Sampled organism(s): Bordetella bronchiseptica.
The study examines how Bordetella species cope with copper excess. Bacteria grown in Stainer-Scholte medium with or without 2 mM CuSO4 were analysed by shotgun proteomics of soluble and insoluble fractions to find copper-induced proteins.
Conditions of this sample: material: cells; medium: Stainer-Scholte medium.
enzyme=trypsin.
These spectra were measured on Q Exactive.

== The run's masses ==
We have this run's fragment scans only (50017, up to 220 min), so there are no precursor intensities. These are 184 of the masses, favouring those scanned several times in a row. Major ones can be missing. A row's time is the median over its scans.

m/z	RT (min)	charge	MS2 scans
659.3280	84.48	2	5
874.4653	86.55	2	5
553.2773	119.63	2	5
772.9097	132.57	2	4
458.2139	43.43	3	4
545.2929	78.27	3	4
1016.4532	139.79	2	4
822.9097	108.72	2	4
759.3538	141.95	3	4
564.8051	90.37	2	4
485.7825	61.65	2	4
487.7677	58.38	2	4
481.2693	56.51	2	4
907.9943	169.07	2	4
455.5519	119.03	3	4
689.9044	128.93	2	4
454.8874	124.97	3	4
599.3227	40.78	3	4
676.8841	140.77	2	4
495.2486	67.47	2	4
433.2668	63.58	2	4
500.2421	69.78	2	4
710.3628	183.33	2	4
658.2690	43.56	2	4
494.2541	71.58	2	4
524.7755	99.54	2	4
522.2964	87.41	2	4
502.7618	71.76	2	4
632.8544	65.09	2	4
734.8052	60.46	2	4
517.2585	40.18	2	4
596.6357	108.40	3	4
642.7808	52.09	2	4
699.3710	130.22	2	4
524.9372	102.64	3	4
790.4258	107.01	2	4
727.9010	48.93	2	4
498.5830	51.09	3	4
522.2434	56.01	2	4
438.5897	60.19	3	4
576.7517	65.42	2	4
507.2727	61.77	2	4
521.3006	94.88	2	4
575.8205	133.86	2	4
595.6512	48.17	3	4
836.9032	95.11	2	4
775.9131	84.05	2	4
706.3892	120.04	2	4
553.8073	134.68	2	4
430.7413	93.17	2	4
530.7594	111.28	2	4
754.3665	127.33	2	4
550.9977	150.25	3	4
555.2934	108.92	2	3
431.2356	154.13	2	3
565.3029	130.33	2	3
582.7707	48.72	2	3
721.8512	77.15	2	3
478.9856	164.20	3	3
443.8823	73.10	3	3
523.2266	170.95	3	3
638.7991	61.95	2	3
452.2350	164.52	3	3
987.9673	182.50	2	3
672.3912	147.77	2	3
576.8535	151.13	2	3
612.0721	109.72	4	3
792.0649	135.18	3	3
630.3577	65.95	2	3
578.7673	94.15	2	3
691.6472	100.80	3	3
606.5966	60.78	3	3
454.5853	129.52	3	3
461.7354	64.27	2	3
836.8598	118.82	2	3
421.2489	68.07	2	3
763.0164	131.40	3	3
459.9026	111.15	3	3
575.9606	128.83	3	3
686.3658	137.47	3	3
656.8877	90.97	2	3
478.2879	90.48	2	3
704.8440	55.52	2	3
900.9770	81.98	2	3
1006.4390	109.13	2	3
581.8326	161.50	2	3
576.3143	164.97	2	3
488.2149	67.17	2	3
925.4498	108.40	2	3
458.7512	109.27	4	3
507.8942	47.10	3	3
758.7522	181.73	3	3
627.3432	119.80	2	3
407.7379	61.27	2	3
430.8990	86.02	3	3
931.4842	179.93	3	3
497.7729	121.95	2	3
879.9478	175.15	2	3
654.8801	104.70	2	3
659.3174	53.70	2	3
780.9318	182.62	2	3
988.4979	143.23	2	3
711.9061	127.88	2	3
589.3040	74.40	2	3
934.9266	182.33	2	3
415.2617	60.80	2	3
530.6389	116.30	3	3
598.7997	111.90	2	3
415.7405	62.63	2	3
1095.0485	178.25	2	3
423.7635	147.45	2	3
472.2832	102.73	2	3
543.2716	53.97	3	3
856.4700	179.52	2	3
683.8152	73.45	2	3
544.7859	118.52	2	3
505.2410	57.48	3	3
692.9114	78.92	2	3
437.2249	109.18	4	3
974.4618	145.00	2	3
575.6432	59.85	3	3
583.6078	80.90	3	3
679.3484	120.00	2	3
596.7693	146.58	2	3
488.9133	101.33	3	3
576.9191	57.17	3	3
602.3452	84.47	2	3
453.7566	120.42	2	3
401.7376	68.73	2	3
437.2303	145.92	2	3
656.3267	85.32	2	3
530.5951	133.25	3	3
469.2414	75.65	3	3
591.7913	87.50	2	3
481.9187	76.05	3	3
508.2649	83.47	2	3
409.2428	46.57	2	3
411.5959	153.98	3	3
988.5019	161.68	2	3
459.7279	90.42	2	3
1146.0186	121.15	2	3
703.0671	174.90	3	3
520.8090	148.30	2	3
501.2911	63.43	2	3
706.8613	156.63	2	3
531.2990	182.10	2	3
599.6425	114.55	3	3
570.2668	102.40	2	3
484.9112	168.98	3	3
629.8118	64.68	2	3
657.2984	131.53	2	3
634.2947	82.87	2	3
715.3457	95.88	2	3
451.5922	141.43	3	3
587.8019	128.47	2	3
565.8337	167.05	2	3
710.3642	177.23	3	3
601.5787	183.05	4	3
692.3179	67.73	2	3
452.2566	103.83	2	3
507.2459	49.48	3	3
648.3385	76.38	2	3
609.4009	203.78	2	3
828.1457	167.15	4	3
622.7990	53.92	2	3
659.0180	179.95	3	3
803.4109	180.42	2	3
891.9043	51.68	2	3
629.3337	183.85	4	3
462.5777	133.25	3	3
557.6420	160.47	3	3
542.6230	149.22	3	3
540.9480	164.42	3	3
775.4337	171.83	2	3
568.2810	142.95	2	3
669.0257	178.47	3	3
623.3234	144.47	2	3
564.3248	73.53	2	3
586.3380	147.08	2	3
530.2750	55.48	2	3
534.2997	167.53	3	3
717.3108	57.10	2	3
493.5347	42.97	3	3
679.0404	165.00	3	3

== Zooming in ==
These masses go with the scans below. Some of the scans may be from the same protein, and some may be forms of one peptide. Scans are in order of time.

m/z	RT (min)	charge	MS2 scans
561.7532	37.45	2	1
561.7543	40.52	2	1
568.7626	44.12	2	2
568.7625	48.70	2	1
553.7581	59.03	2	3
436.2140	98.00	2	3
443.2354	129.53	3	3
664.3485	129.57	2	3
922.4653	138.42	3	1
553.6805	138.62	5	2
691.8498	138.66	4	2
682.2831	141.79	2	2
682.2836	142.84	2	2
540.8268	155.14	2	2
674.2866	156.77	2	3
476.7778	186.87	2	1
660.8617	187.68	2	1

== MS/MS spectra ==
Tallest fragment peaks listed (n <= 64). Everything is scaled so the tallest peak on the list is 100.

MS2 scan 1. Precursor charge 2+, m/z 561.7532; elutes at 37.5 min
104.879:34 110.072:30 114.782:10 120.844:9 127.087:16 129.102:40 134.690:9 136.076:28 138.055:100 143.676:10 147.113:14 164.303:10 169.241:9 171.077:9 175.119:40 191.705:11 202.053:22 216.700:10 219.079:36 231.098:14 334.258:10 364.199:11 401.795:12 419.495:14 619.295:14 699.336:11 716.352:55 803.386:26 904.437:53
Match: AM(+15.99)TSPC(+57.02)GNIR
Estimated confidence: very high
Protein: 4-hydroxyphenylpyruvate dioxygenase (hppD, A0ABR4RI68)
Ions assigned: 716.35 is y6, 904.44 is y8, 175.12 is y1, 219.08 is b2, 803.39 is y7, 619.30 is y5, 699.34 is y6-17

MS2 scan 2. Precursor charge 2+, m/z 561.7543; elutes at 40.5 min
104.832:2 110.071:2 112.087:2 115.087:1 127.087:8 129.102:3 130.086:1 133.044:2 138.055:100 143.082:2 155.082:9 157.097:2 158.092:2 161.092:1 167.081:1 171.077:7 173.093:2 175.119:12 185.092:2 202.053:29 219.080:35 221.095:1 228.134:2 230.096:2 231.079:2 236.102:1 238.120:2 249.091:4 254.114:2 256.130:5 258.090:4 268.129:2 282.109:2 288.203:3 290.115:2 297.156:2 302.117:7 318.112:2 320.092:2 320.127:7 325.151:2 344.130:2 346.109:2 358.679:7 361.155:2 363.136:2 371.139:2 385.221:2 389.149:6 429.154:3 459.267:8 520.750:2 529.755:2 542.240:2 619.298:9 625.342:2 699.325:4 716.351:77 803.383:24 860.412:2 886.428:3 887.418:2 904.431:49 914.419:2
The same precursor as scan 1, but 3 min later. Recurring here: scan 1's b2, y1, y5, y6, y7 and y8.
Match: AM(+15.99)TSPC(+57.02)GNIR
Estimated confidence: very high
Protein: 4-hydroxyphenylpyruvate dioxygenase (hppD, A0ABR4RI68)
Ions assigned: 716.35 is y6, 904.43 is y8, 219.08 is b2, 803.38 is y7, 175.12 is y1, 155.08 is b2-64, 619.30 is y5, 459.27 is y4, 320.13 is b3, 302.12 is b3-18, 358.68 is y6(2+), 389.15 is b4-18, 256.13 is b3-64, 258.09 is int PC(+57.02), 699.33 is y6-17, 249.09 is int M(+15.99)T, 886.43 is y8-18, 429.15 is int PC(+57.02)GN, 288.20 is y2, 228.13 is int NI, 185.09 is int SP, 157.10 is int SP-28, 230.10 is int PC(+57.02)-28, 542.24 is int PC(+57.02)GNI, 133.04 is Imm-C(cam), 529.76 is precursor-64(2+), 385.22 is y3-17, 158.09 is y1-17, 112.09 is Imm-R-17, 231.08 is int M(+15.99)T-18, 221.10 is int M(+15.99)T-28, 167.08 is int SP-18

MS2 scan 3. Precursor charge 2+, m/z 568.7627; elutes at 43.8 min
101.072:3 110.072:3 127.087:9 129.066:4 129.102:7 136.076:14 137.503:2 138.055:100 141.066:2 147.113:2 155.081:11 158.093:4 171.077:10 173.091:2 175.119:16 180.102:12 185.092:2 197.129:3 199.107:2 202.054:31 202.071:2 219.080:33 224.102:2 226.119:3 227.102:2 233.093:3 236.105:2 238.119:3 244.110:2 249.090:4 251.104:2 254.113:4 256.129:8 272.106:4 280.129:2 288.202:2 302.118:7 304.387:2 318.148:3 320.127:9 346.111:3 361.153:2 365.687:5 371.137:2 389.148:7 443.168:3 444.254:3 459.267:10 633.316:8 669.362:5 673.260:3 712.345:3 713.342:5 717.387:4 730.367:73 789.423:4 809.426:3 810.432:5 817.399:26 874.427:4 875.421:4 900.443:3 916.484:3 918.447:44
Against scan 2, the neutral mass is about 14.02 Da heavier. Recurring here: that scan's b2, b3, y1, y2 and y4. Moved by the same mass, divided by the ion's charge: scan 2's y5 to 633.32, y6 to 730.37, y6(2+) to 365.69, y7 to 817.40, y8 to 918.45.
Match: AM(+15.99)TSPC(+71.04)GNIR
Estimated confidence: high
Protein: 4-hydroxyphenylpyruvate dioxygenase (hppD, A0ABR4RI68)
Ions assigned: 730.37 is y6, 918.45 is y8, 219.08 is b2, 817.40 is y7, 175.12 is y1, 155.08 is b2-64, 459.27 is y4, 320.13 is b3, 633.32 is y5, 256.13 is b3-64, 389.15 is b4-18, 302.12 is b3-18, 365.69 is y6(2+), 713.34 is y6-17, 249.09 is int M(+15.99)T, 272.11 is int PC(+71.04), 158.09 is y1-17, 443.17 is int PC(+71.04)GN, 900.44 is y8-18, 244.11 is int PC(+71.04)-28, 185.09 is int SP, 288.20 is y2

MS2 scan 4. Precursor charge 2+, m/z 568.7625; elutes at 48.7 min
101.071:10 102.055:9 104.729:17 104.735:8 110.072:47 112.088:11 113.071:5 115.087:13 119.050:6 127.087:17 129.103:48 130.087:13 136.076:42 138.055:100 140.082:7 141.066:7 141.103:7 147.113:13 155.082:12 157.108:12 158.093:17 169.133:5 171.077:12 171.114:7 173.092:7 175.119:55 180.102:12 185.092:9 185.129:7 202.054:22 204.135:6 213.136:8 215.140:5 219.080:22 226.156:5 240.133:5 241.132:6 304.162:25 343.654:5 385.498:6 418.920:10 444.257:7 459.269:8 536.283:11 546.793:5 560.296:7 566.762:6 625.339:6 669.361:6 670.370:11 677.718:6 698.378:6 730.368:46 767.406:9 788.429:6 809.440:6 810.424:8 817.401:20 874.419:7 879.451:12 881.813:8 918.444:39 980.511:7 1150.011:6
Same precursor as scan 3, but 5 min later. Shared peaks include that scan's b2, y1, y4, y6, y7 and y8.
Match: AM(+15.99)TSPC(+71.04)GNIR
Estimated confidence: moderate
Protein: 4-hydroxyphenylpyruvate dioxygenase (hppD, A0ABR4RI68), if the peptide is right
Ions assigned: 175.12 is y1, 730.37 is y6, 918.44 is y8, 219.08 is b2, 817.40 is y7, 158.09 is y1-17, 155.08 is b2-64, 157.11 is y1-18, 112.09 is Imm-R-17, 459.27 is y4

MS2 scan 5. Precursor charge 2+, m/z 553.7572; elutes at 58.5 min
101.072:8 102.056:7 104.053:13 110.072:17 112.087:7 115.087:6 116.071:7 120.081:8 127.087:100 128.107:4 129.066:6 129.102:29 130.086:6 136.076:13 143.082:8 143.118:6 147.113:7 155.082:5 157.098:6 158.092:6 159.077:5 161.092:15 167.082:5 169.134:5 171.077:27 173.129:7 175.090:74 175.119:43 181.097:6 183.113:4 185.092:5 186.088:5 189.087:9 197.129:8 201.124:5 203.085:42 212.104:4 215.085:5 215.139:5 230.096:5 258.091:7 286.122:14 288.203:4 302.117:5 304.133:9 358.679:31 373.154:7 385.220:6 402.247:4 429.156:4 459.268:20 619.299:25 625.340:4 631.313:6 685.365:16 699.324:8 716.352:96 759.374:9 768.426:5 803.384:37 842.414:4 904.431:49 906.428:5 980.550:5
Compared with scan 1, the neutral mass is about 15.99 Da lighter. Recurring here: scan 1's y1, y5, y6, y7 and y8. Shifted by that mass: that scan's b2 to 203.09.
Match: AMTSPC(+57.02)GNIR
Estimated confidence: very high
Protein: 4-hydroxyphenylpyruvate dioxygenase (hppD, A0ABR4RI68)
Ions assigned: 716.35 is y6, 175.09 is a2, 904.43 is y8, 175.12 is y1, 203.09 is b2, 803.38 is y7, 358.68 is y6(2+), 171.08 is int TS-18, 619.30 is y5, 459.27 is y4, 161.09 is int TS-28, 286.12 is b3-18, 104.05 is Imm-M, 304.13 is b3, 189.09 is int TS, 699.32 is y6-17, 373.15 is b4-18, 258.09 is int PC(+57.02), 112.09 is Imm-R-17, 157.10 is int SP-28, 158.09 is y1-17, 385.22 is y3-17, 230.10 is int PC(+57.02)-28, 185.09 is int SP, 167.08 is int SP-18, 288.20 is y2, 429.16 is int PC(+57.02)GN, 402.25 is y3

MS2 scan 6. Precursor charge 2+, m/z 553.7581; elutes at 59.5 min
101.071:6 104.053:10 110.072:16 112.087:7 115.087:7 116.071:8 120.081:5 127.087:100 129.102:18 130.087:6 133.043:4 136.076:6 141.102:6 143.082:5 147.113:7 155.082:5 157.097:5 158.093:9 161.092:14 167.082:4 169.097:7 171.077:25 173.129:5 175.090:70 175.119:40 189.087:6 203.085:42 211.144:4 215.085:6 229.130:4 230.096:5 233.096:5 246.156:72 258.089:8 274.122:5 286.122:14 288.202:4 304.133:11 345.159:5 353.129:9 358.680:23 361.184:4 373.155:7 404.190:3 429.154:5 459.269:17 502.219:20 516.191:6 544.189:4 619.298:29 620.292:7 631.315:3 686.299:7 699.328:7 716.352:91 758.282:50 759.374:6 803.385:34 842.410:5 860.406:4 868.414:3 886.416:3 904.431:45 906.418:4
The same precursor as scan 5. Recurring here: scan 5's y1, y2, y4, y5, y6, y6(2+), y7 and y8.
Match: AMTSPC(+57.02)GNIR
Estimated confidence: very high
Protein: 4-hydroxyphenylpyruvate dioxygenase (hppD, A0ABR4RI68)
Ions assigned: 716.35 is y6, 175.09 is a2, 904.43 is y8, 203.09 is b2, 175.12 is y1, 803.39 is y7, 619.30 is y5, 171.08 is int TS-18, 358.68 is y6(2+), 459.27 is y4, 286.12 is b3-18, 161.09 is int TS-28, 304.13 is b3, 104.05 is Imm-M, 158.09 is y1-17, 258.09 is int PC(+57.02), 699.33 is y6-17, 112.09 is Imm-R-17, 373.16 is b4-18, 215.09 is int MT-18, 189.09 is int TS, 233.10 is int MT, 429.15 is int PC(+57.02)GN, 230.10 is int PC(+57.02)-28, 288.20 is y2, 133.04 is Imm-C(cam), 886.42 is y8-18

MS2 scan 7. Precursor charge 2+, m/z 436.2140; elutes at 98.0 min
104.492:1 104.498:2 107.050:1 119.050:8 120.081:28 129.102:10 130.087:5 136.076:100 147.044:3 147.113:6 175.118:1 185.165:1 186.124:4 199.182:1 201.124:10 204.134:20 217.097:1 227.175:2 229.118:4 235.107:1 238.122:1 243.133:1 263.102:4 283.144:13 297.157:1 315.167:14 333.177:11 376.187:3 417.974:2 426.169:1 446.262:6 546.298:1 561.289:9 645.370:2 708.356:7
Match: YFDIEGK
Estimated confidence: very high
Protein: 4-hydroxyphenylpyruvate dioxygenase (hppD, A0ABR4RI68)
Ions assigned: 136.08 is Imm-Y, 120.08 is Imm-F, 204.13 is y2, 315.17 is y3-18, 283.14 is a2, 333.18 is y3, 129.10 is y1-18, 201.12 is int DI-28, 561.29 is y5, 708.36 is y6, 446.26 is y4, 147.11 is y1, 130.09 is y1-17, 229.12 is int DI, 186.12 is y2-18, 263.10 is int FD, 376.19 is int FDI, 243.13 is int IE, 235.11 is int FD-28, 426.17 is b3

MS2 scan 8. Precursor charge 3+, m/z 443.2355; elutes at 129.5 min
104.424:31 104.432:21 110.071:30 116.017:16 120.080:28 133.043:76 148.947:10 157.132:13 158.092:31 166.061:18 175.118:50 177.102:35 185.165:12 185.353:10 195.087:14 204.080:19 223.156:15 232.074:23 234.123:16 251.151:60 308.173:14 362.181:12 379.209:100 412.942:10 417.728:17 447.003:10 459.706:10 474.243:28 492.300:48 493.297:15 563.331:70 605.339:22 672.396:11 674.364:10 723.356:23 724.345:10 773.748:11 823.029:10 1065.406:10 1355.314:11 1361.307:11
Match: LHGPSIC(+57.02)AIGFR
Estimated confidence: very high
Protein: 4-hydroxyphenylpyruvate dioxygenase (hppD, A0ABR4RI68)
Ions assigned: 379.21 is y3, 133.04 is Imm-C(cam), 563.33 is y5, 251.15 is b2, 175.12 is y1, 492.30 is y4, 158.09 is y1-17, 110.07 is Imm-H, 120.08 is Imm-F, 474.24 is b5-18, 723.36 is y6, 232.07 is int C(+57.02)A, 605.34 is b6, 204.08 is int C(+57.02)A-28, 223.16 is a2, 308.17 is b3, 195.09 is int HG, 362.18 is y6(2+)

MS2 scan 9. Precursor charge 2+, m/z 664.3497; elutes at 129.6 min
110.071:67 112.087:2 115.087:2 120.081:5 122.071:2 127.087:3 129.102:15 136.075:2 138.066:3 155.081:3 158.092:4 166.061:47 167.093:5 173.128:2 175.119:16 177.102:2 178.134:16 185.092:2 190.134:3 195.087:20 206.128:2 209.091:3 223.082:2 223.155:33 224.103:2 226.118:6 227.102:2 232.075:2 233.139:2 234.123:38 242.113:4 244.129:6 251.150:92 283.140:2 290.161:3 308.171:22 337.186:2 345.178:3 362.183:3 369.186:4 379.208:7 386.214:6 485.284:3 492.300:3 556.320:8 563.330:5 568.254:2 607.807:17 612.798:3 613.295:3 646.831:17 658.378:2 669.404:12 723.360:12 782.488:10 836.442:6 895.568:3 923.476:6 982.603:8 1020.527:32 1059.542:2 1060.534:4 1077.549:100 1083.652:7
The same neutral mass as scan 8, at another charge and at about the same time. The peaks in common include that scan's b2, b3, y1, y3, y5, y6 and y6(2+).
Match: LHGPSIC(+57.02)AIGFR
Estimated confidence: very high
Protein: 4-hydroxyphenylpyruvate dioxygenase (hppD, A0ABR4RI68)
Ions assigned: 1077.55 is y10, 251.15 is b2, 110.07 is Imm-H, 223.16 is a2, 1020.53 is y9, 308.17 is b3, 195.09 is int HG, 607.81 is y11(2+), 175.12 is y1, 723.36 is y6, 379.21 is y3, 923.48 is y8, 836.44 is y7, 120.08 is Imm-F, 563.33 is y5, 167.09 is int HG-28, 242.11 is int GPS, 158.09 is y1-17, 127.09 is int GP-28, 290.16 is b3-18, 155.08 is int GP, 362.18 is y6(2+), 1059.54 is y10-18, 112.09 is Imm-R-17, 232.08 is int C(+57.02)A, 185.09 is int PS, 224.10 is int GPS-18, 233.14 is b2-18

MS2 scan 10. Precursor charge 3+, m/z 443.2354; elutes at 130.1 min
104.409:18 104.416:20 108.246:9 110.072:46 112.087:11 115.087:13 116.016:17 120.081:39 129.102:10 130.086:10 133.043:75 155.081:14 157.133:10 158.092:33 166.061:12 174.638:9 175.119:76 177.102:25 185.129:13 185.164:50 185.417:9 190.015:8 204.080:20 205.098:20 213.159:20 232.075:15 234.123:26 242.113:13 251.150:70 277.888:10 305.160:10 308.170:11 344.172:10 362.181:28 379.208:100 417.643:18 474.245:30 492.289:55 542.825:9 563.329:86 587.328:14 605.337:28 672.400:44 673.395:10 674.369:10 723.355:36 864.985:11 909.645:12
The same precursor as scan 8. The peaks in common include that scan's b3, b6, y1, y3, y4, y5, y6 and y6(2+).
Match: LHGPSIC(+57.02)AIGFR
Estimated confidence: very high
Protein: 4-hydroxyphenylpyruvate dioxygenase (hppD, A0ABR4RI68)
Ions assigned: 379.21 is y3, 563.33 is y5, 175.12 is y1, 133.04 is Imm-C(cam), 251.15 is b2, 492.29 is y4, 110.07 is Imm-H, 120.08 is Imm-F, 723.36 is y6, 158.09 is y1-17, 474.25 is b5-18, 605.34 is b6, 362.18 is y6(2+), 177.10 is int GF-28, 204.08 is int C(+57.02)A-28, 205.10 is int GF, 232.08 is int C(+57.02)A, 587.33 is b6-18, 155.08 is int GP, 242.11 is int GPS, 185.13 is int AI, 308.17 is b3, 112.09 is Imm-R-17, 157.13 is int AI-28, 305.16 is y2-17

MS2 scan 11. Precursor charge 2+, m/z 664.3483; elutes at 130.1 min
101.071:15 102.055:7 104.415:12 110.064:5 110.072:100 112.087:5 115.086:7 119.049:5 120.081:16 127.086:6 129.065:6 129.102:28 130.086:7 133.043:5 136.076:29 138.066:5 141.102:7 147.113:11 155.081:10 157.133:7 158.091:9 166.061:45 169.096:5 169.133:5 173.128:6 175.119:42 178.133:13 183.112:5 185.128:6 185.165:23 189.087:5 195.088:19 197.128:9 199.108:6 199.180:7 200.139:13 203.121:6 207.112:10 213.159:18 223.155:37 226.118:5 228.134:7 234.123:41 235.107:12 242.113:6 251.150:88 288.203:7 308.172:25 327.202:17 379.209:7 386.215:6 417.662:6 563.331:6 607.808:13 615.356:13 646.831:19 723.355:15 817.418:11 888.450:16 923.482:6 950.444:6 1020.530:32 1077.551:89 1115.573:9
The same neutral mass as scan 10, in a different charge state and at about the same time. Shared peaks include that scan's b2, b3, y1, y3, y5 and y6.
Match: LHGPSIC(+57.02)AIGFR
Estimated confidence: very high
Protein: 4-hydroxyphenylpyruvate dioxygenase (hppD, A0ABR4RI68)
Ions assigned: 110.07 is Imm-H, 1077.55 is y10, 251.15 is b2, 175.12 is y1, 223.16 is a2, 1020.53 is y9, 308.17 is b3, 195.09 is int HG, 120.08 is Imm-F, 723.36 is y6, 607.81 is y11(2+), 155.08 is int GP, 158.09 is y1-17, 157.13 is int AI-28, 379.21 is y3, 563.33 is y5, 185.13 is int AI, 923.48 is y8, 242.11 is int GPS, 127.09 is int GP-28, 112.09 is Imm-R-17, 133.04 is Imm-C(cam)

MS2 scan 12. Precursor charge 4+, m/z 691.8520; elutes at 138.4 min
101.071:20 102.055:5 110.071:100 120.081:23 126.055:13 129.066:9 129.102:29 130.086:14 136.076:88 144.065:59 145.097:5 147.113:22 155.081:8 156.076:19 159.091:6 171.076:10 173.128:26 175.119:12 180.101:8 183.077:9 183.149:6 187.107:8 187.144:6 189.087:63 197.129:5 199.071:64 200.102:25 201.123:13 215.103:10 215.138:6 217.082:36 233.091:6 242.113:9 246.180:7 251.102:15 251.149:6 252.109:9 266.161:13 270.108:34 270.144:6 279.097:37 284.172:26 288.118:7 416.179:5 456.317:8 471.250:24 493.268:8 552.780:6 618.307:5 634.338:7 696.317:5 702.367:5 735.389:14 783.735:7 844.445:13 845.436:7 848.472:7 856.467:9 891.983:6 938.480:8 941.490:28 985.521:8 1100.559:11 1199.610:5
Match: DTAQTDVNHAGAGLTLVDHLTHNVHK
Estimated confidence: very high
Protein: 4-hydroxyphenylpyruvate dioxygenase (hppD, A0ABR4RI68)
Ions assigned: 110.07 is Imm-H, 199.07 is b2-18, 189.09 is a2, 217.08 is b2, 270.11 is b3-18, 129.10 is y1-18, 284.17 is y2, 200.10 is int AQ, 147.11 is y1, 101.07 is Imm-Q, 130.09 is y1-17, 735.39 is y6, 266.16 is y2-18, 1100.56 is y9, 215.10 is int DV, 129.07 is int AG, 252.11 is int NH, 856.47 is y16(2+), 493.27 is y8(2+), 187.11 is int DV-28, 848.47 is y7, 783.74 is y22(3+), 288.12 is b3, 634.34 is y5, 215.14 is int LT, 187.14 is int LT-28, 251.15 is int HL, 891.98 is y17(2+), 197.13 is int LT-18, 416.18 is b4

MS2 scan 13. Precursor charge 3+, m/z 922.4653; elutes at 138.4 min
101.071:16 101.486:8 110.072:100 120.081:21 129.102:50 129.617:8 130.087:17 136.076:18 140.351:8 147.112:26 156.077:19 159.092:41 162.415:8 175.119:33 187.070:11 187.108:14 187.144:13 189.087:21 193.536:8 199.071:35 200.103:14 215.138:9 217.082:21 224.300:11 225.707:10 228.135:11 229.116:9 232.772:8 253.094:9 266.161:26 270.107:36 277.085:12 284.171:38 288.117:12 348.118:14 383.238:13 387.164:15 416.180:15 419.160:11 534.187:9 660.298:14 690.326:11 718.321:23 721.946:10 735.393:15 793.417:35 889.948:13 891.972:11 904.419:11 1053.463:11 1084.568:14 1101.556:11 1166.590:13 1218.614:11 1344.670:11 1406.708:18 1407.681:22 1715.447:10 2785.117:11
Match: DTAQTDVNHAGAGLTLVDHLTHNVHK via the M+1 peak
Estimated confidence: high
Protein: 4-hydroxyphenylpyruvate dioxygenase (hppD, A0ABR4RI68)
Ions assigned: 110.07 is Imm-H, 129.10 is y1-18, 284.17 is y2, 270.11 is b3-18, 199.07 is b2-18, 147.11 is y1, 266.16 is y2-18, 718.32 is b15-17(2+), 189.09 is a2, 217.08 is b2, 130.09 is y1-17, 101.07 is Imm-Q, 416.18 is b4, 735.39 is y6, 200.10 is int AGA, 1166.59 is y22-17(2+), 383.24 is y3, 288.12 is b3, 1053.46 is b10, 891.97 is y17(2+)

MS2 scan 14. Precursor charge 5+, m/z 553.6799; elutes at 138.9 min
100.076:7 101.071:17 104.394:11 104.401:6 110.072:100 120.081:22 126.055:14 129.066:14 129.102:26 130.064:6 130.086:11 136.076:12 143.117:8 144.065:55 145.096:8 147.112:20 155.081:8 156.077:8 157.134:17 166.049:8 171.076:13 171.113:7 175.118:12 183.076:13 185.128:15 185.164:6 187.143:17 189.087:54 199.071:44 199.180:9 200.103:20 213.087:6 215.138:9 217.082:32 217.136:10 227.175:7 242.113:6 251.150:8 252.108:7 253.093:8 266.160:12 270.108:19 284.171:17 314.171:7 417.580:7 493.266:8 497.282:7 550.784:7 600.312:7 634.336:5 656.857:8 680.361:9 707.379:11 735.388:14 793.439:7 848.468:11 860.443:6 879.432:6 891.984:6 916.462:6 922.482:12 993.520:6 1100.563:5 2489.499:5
The same neutral mass as scan 12, in a different charge state and at about the same time. Shared peaks include that scan's y1, y2, y5, y6, y7, y8(2+), y9 and y17(2+).
Match: DTAQTDVNHAGAGLTLVDHLTHNVHK
Estimated confidence: very high
Protein: 4-hydroxyphenylpyruvate dioxygenase (hppD, A0ABR4RI68)
Ions assigned: 110.07 is Imm-H, 189.09 is a2, 199.07 is b2-18, 217.08 is b2, 129.10 is y1-18, 200.10 is int AQ, 147.11 is y1, 270.11 is b3-18, 101.07 is Imm-Q, 187.14 is int LT-28, 284.17 is y2, 129.07 is int AG, 735.39 is y6, 266.16 is y2-18, 130.09 is y1-17, 707.38 is y12(2+), 848.47 is y7, 215.14 is int LT, 656.86 is y11(2+), 143.12 is int GL-28, 251.15 is int HL, 253.09 is int DH, 493.27 is y8(2+), 497.28 is y4, 600.31 is y10(2+), 252.11 is int NH, 171.11 is int GL, 550.78 is y9(2+), 891.98 is y17(2+), 634.34 is y5, 1100.56 is y9

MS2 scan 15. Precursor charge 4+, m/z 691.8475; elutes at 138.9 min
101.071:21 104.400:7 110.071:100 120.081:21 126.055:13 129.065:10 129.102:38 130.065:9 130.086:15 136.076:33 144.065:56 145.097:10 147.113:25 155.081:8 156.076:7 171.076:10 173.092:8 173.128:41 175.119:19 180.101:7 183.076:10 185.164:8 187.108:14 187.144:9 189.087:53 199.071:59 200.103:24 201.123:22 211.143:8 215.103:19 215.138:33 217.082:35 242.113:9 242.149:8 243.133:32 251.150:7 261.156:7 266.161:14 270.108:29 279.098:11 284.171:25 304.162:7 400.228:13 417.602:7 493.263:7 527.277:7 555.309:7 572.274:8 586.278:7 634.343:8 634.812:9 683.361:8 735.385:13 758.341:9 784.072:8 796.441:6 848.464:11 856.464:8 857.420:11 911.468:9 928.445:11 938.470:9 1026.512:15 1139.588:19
Same neutral mass as scan 14, at another charge and at about the same time. Recurring here: that scan's b2, y1, y2, y5, y6, y7 and y8(2+).
Match: DTAQTDVNHAGAGLTLVDHLTHNVHK
Estimated confidence: high
Protein: 4-hydroxyphenylpyruvate dioxygenase (hppD, A0ABR4RI68)
Ions assigned: 110.07 is Imm-H, 199.07 is b2-18, 189.09 is a2, 129.10 is y1-18, 217.08 is b2, 270.11 is b3-18, 147.11 is y1, 284.17 is y2, 200.10 is int AGA, 101.07 is Imm-Q, 130.09 is y1-17, 266.16 is y2-18, 735.39 is y6, 848.46 is y7, 242.15 is int AGL, 856.46 is y16(2+), 634.34 is y5, 493.26 is y8(2+)

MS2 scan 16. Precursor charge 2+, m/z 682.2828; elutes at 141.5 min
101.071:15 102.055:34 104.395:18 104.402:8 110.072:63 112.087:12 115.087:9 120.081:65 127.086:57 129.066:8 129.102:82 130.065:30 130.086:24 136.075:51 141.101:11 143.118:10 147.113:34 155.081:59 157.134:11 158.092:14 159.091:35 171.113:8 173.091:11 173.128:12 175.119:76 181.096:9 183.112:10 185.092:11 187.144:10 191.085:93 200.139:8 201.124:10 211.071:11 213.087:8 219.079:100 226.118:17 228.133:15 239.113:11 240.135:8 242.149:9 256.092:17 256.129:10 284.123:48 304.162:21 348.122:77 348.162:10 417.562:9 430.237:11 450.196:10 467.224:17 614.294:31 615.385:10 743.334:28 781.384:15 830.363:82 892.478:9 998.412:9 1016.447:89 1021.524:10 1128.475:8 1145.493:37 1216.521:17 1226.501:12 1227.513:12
Match: M(+15.99)AEWSEFYER
Estimated confidence: very high
Protein: 4-hydroxyphenylpyruvate dioxygenase (hppD, A0ABR4RI68)
Ions assigned: 219.08 is b2, 191.09 is a2, 1016.45 is y7, 830.36 is y6, 348.12 is b3, 175.12 is y1, 120.08 is Imm-F, 155.08 is b2-64, 136.08 is Imm-Y, 284.12 is b3-64, 1145.49 is y8, 159.09 is Imm-W, 102.06 is Imm-E, 614.29 is y4, 743.33 is y5, 304.16 is y2, 467.22 is y3, 1216.52 is y9, 158.09 is y1-17, 112.09 is Imm-R-17, 450.20 is y3-17

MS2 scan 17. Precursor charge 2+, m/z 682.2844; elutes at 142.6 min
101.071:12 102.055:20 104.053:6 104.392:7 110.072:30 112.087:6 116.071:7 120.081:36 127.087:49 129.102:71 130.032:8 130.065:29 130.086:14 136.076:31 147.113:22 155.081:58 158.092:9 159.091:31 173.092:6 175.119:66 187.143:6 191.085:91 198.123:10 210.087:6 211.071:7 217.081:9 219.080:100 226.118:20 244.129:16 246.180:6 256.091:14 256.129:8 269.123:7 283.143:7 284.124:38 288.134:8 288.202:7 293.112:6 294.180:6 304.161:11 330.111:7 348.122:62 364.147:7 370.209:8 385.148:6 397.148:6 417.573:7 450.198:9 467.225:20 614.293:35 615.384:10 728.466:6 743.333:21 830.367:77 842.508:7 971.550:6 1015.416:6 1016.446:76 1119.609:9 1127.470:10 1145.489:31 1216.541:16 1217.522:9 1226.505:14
The same precursor as scan 16. Recurring here: scan 16's y1, y2, y3, y4, y5, y6, y7 and y8.
Match: M(+15.99)AEWSEFYER
Estimated confidence: very high
Protein: 4-hydroxyphenylpyruvate dioxygenase (hppD, A0ABR4RI68)
Ions assigned: 219.08 is b2, 191.09 is a2, 830.37 is y6, 1016.45 is y7, 175.12 is y1, 348.12 is b3, 155.08 is b2-64, 284.12 is b3-64, 120.08 is Imm-F, 614.29 is y4, 136.08 is Imm-Y, 1145.49 is y8, 159.09 is Imm-W, 743.33 is y5, 467.23 is y3, 102.06 is Imm-E, 304.16 is y2, 1127.47 is y8-18, 158.09 is y1-17, 217.08 is int SE, 450.20 is y3-17, 330.11 is b3-18, 364.15 is int SEF, 104.05 is Imm-M, 112.09 is Imm-R-17, 293.11 is int YE

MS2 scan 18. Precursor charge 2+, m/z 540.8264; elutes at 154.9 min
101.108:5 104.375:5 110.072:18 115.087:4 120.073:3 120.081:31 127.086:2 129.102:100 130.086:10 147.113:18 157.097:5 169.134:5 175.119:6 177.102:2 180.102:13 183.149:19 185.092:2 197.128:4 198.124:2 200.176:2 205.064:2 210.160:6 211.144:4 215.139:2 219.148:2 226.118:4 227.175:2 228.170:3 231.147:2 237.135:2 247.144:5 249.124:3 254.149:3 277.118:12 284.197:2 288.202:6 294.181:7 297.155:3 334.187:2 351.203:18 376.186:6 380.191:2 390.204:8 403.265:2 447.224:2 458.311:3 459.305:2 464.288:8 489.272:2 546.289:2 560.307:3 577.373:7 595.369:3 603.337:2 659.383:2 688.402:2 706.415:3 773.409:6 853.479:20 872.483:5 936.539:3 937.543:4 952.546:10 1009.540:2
Match: KVFELLGFK
Estimated confidence: very high
Protein: 4-hydroxyphenylpyruvate dioxygenase (hppD, A0ABR4RI68)
Ions assigned: 129.10 is y1-18, 120.08 is Imm-F, 853.48 is y7, 147.11 is y1, 351.20 is y3, 952.55 is y8, 130.09 is y1-17, 390.20 is int FEL, 464.29 is y4, 577.37 is y5, 294.18 is y2, 210.16 is b2-18, 376.19 is int VFE, 101.11 is a1, 211.14 is b2-17, 706.42 is y6, 228.17 is b2, 284.20 is int LLG, 688.40 is y6-18, 489.27 is int VFEL, 200.18 is a2

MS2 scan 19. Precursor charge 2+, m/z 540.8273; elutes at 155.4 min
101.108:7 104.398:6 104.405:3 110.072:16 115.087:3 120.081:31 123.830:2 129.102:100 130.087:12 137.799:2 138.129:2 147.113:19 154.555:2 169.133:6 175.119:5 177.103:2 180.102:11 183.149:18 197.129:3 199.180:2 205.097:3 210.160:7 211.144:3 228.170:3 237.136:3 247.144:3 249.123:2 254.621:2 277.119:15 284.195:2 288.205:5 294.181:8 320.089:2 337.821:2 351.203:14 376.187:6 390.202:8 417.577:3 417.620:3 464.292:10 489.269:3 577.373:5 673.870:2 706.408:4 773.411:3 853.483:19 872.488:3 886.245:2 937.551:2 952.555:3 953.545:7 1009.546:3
Same precursor as scan 18. Recurring here: that scan's y1, y2, y3, y4, y5, y6, y7 and y8.
Match: KVFELLGFK
Estimated confidence: very high
Protein: 4-hydroxyphenylpyruvate dioxygenase (hppD, A0ABR4RI68)
Ions assigned: 129.10 is y1-18, 120.08 is Imm-F, 853.48 is y7, 147.11 is y1, 351.20 is y3, 130.09 is y1-17, 464.29 is y4, 294.18 is y2, 390.20 is int FEL, 101.11 is a1, 210.16 is b2-18, 376.19 is int VFE, 577.37 is y5, 706.41 is y6, 211.14 is b2-17, 228.17 is b2, 952.56 is y8, 489.27 is int VFEL, 284.20 is int LLG

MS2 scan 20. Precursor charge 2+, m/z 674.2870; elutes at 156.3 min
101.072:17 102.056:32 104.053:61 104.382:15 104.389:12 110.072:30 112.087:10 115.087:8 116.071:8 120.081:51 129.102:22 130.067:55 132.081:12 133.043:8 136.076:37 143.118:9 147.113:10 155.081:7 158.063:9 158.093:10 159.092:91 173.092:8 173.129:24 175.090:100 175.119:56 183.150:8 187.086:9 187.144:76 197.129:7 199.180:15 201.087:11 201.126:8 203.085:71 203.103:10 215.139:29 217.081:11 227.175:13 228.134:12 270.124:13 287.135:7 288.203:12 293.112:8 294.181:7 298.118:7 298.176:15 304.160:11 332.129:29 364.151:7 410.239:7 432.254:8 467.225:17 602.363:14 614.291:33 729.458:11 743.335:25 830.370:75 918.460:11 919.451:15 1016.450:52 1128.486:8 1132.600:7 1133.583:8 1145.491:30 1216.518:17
Against scan 16, the neutral mass is about 15.99 Da lighter. Recurring here: scan 16's y2, y3, y4, y5, y6, y7, y8 and y9. Shifted by that mass: that scan's b2 to 203.09, b3 to 332.13.
Match: MAEWSEFYER
Estimated confidence: very high
Protein: 4-hydroxyphenylpyruvate dioxygenase (hppD, A0ABR4RI68)
Ions assigned: 175.09 is a2, 159.09 is Imm-W, 830.37 is y6, 203.09 is b2, 104.05 is Imm-M, 175.12 is y1, 1016.45 is y7, 120.08 is Imm-F, 136.08 is Imm-Y, 614.29 is y4, 102.06 is Imm-E, 1145.49 is y8, 332.13 is b3, 743.34 is y5, 467.23 is y3, 1216.52 is y9, 304.16 is y2, 217.08 is int SE, 201.09 is int AE, 158.09 is y1-17, 112.09 is Imm-R-17, 173.09 is int AE-28, 293.11 is int YE, 364.15 is int SEF, 287.14 is y2-17

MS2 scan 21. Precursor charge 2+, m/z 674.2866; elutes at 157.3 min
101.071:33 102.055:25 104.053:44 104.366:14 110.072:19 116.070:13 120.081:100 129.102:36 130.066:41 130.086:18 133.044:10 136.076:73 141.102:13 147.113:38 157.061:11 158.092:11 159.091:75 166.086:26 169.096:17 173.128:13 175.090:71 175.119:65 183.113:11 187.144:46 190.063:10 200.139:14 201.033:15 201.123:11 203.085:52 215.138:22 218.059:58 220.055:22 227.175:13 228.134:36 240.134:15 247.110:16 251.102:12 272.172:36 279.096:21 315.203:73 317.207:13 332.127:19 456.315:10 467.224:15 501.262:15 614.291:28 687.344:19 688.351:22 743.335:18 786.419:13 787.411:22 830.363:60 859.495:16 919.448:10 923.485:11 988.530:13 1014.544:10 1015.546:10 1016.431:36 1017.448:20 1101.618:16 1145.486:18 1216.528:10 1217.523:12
Same precursor as scan 20. Recurring here: that scan's b3, y1, y3, y4, y5, y6, y8 and y9.
Match: MAEWSEFYER
Estimated confidence: very high
Protein: 4-hydroxyphenylpyruvate dioxygenase (hppD, A0ABR4RI68)
Ions assigned: 120.08 is Imm-F, 159.09 is Imm-W, 136.08 is Imm-Y, 175.09 is a2, 175.12 is y1, 830.36 is y6, 203.09 is b2, 104.05 is Imm-M, 614.29 is y4, 102.06 is Imm-E, 332.13 is b3, 743.34 is y5, 1145.49 is y8, 467.22 is y3, 1217.52 is y9 M+1, 158.09 is y1-17, 1216.53 is y9

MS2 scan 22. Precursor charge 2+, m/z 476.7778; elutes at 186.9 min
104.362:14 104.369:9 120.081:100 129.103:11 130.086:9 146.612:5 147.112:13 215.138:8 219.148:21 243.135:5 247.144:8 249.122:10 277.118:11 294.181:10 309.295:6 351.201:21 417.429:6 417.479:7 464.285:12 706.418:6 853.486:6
Against scan 18, this peptide measures about 128.10 Da lighter. Recurring here: scan 18's y1, y2, y3, y4, y6 and y7.
Match: VFELLGFK
Estimated confidence: very high
Protein: 4-hydroxyphenylpyruvate dioxygenase (hppD, A0ABR4RI68)
Ions assigned: 120.08 is Imm-F, 351.20 is y3, 219.15 is a2, 147.11 is y1, 464.29 is y4, 277.12 is int FE, 129.10 is y1-18, 249.12 is int FE-28, 294.18 is y2, 130.09 is y1-17, 215.14 is int EL-28, 247.14 is b2, 706.42 is y6, 853.49 is y7, 243.14 is int EL

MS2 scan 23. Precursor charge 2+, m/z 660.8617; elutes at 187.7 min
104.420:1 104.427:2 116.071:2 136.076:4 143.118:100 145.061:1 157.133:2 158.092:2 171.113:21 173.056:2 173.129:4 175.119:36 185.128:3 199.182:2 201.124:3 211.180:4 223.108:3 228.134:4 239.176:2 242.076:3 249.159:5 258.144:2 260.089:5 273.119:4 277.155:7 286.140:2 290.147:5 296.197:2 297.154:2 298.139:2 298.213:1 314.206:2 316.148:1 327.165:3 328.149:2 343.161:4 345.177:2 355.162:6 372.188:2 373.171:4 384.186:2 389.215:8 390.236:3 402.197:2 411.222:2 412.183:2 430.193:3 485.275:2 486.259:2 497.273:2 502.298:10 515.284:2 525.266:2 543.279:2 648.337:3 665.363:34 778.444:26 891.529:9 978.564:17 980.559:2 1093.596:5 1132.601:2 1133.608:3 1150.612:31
Match: GIGDSLIYLVDR
Estimated confidence: very high
Protein: 4-hydroxyphenylpyruvate dioxygenase (hppD, A0ABR4RI68)
Ions assigned: 143.12 is a2, 175.12 is y1, 665.36 is y5, 1150.61 is y10, 778.44 is y6, 171.11 is b2, 978.56 is y8, 502.30 is y4, 891.53 is y7, 389.22 is y3, 277.16 is int IY, 260.09 is int GDS, 1093.60 is y9, 290.15 is y2, 249.16 is int IY-28, 136.08 is Imm-Y, 228.13 is b3, 273.12 is y2-17, 373.17 is int IGDS, 343.16 is b4, 173.13 is int SL-28, 242.08 is int GDS-18, 201.12 is int SL, 648.34 is y5-17, 430.19 is b5, 372.19 is y3-17, 525.27 is b6-18, 314.21 is int SLI, 412.18 is b5-18, 286.14 is int IGD, 543.28 is b6, 296.20 is int SLI-18, 158.09 is y1-17, 485.28 is y4-17, 515.28 is a6, 402.20 is a5, 1132.60 is y10-18, 298.14 is int DSL-18, 173.06 is int GD, 316.15 is int DSL, 145.06 is int GD-28

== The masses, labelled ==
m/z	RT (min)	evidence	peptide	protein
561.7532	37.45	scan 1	AM(+15.99)TSPC(+57.02)GNIR	hppD
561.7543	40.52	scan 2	AM(+15.99)TSPC(+57.02)GNIR	hppD
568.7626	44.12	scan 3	AM(+15.99)TSPC(+71.04)GNIR	hppD
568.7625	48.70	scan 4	AM(+15.99)TSPC(+71.04)GNIR (uncertain)	hppD, if the peptide is right
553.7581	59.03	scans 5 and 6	AMTSPC(+57.02)GNIR	hppD
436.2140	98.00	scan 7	YFDIEGK	hppD
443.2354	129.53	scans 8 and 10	LHGPSIC(+57.02)AIGFR	hppD
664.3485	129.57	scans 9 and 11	LHGPSIC(+57.02)AIGFR	hppD
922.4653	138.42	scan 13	DTAQTDVNHAGAGLTLVDHLTHNVHK via the M+1 peak	hppD
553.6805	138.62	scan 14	DTAQTDVNHAGAGLTLVDHLTHNVHK	hppD
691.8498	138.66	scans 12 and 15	DTAQTDVNHAGAGLTLVDHLTHNVHK	hppD
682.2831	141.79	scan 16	M(+15.99)AEWSEFYER	hppD
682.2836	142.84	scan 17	M(+15.99)AEWSEFYER	hppD
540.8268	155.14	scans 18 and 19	KVFELLGFK	hppD
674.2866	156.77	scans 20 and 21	MAEWSEFYER	hppD
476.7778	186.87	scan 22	VFELLGFK	hppD
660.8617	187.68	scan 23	GIGDSLIYLVDR	hppD

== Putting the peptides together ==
- Scans 1, 2, 3, 5, 6, 7, 8, 9, 10, 11, 12, 13, 14, 15, 16, 17, 18, 19, 20, 21, 22 and 23: 8 peptides of 4-hydroxyphenylpyruvate dioxygenase (hppD, A0ABR4RI68). These scans cover residues 32-40, 76-87, 122-133, 159-184, 187-196, 205-211 and 219-228 of its 370 residues. Scan 4 may belong here too.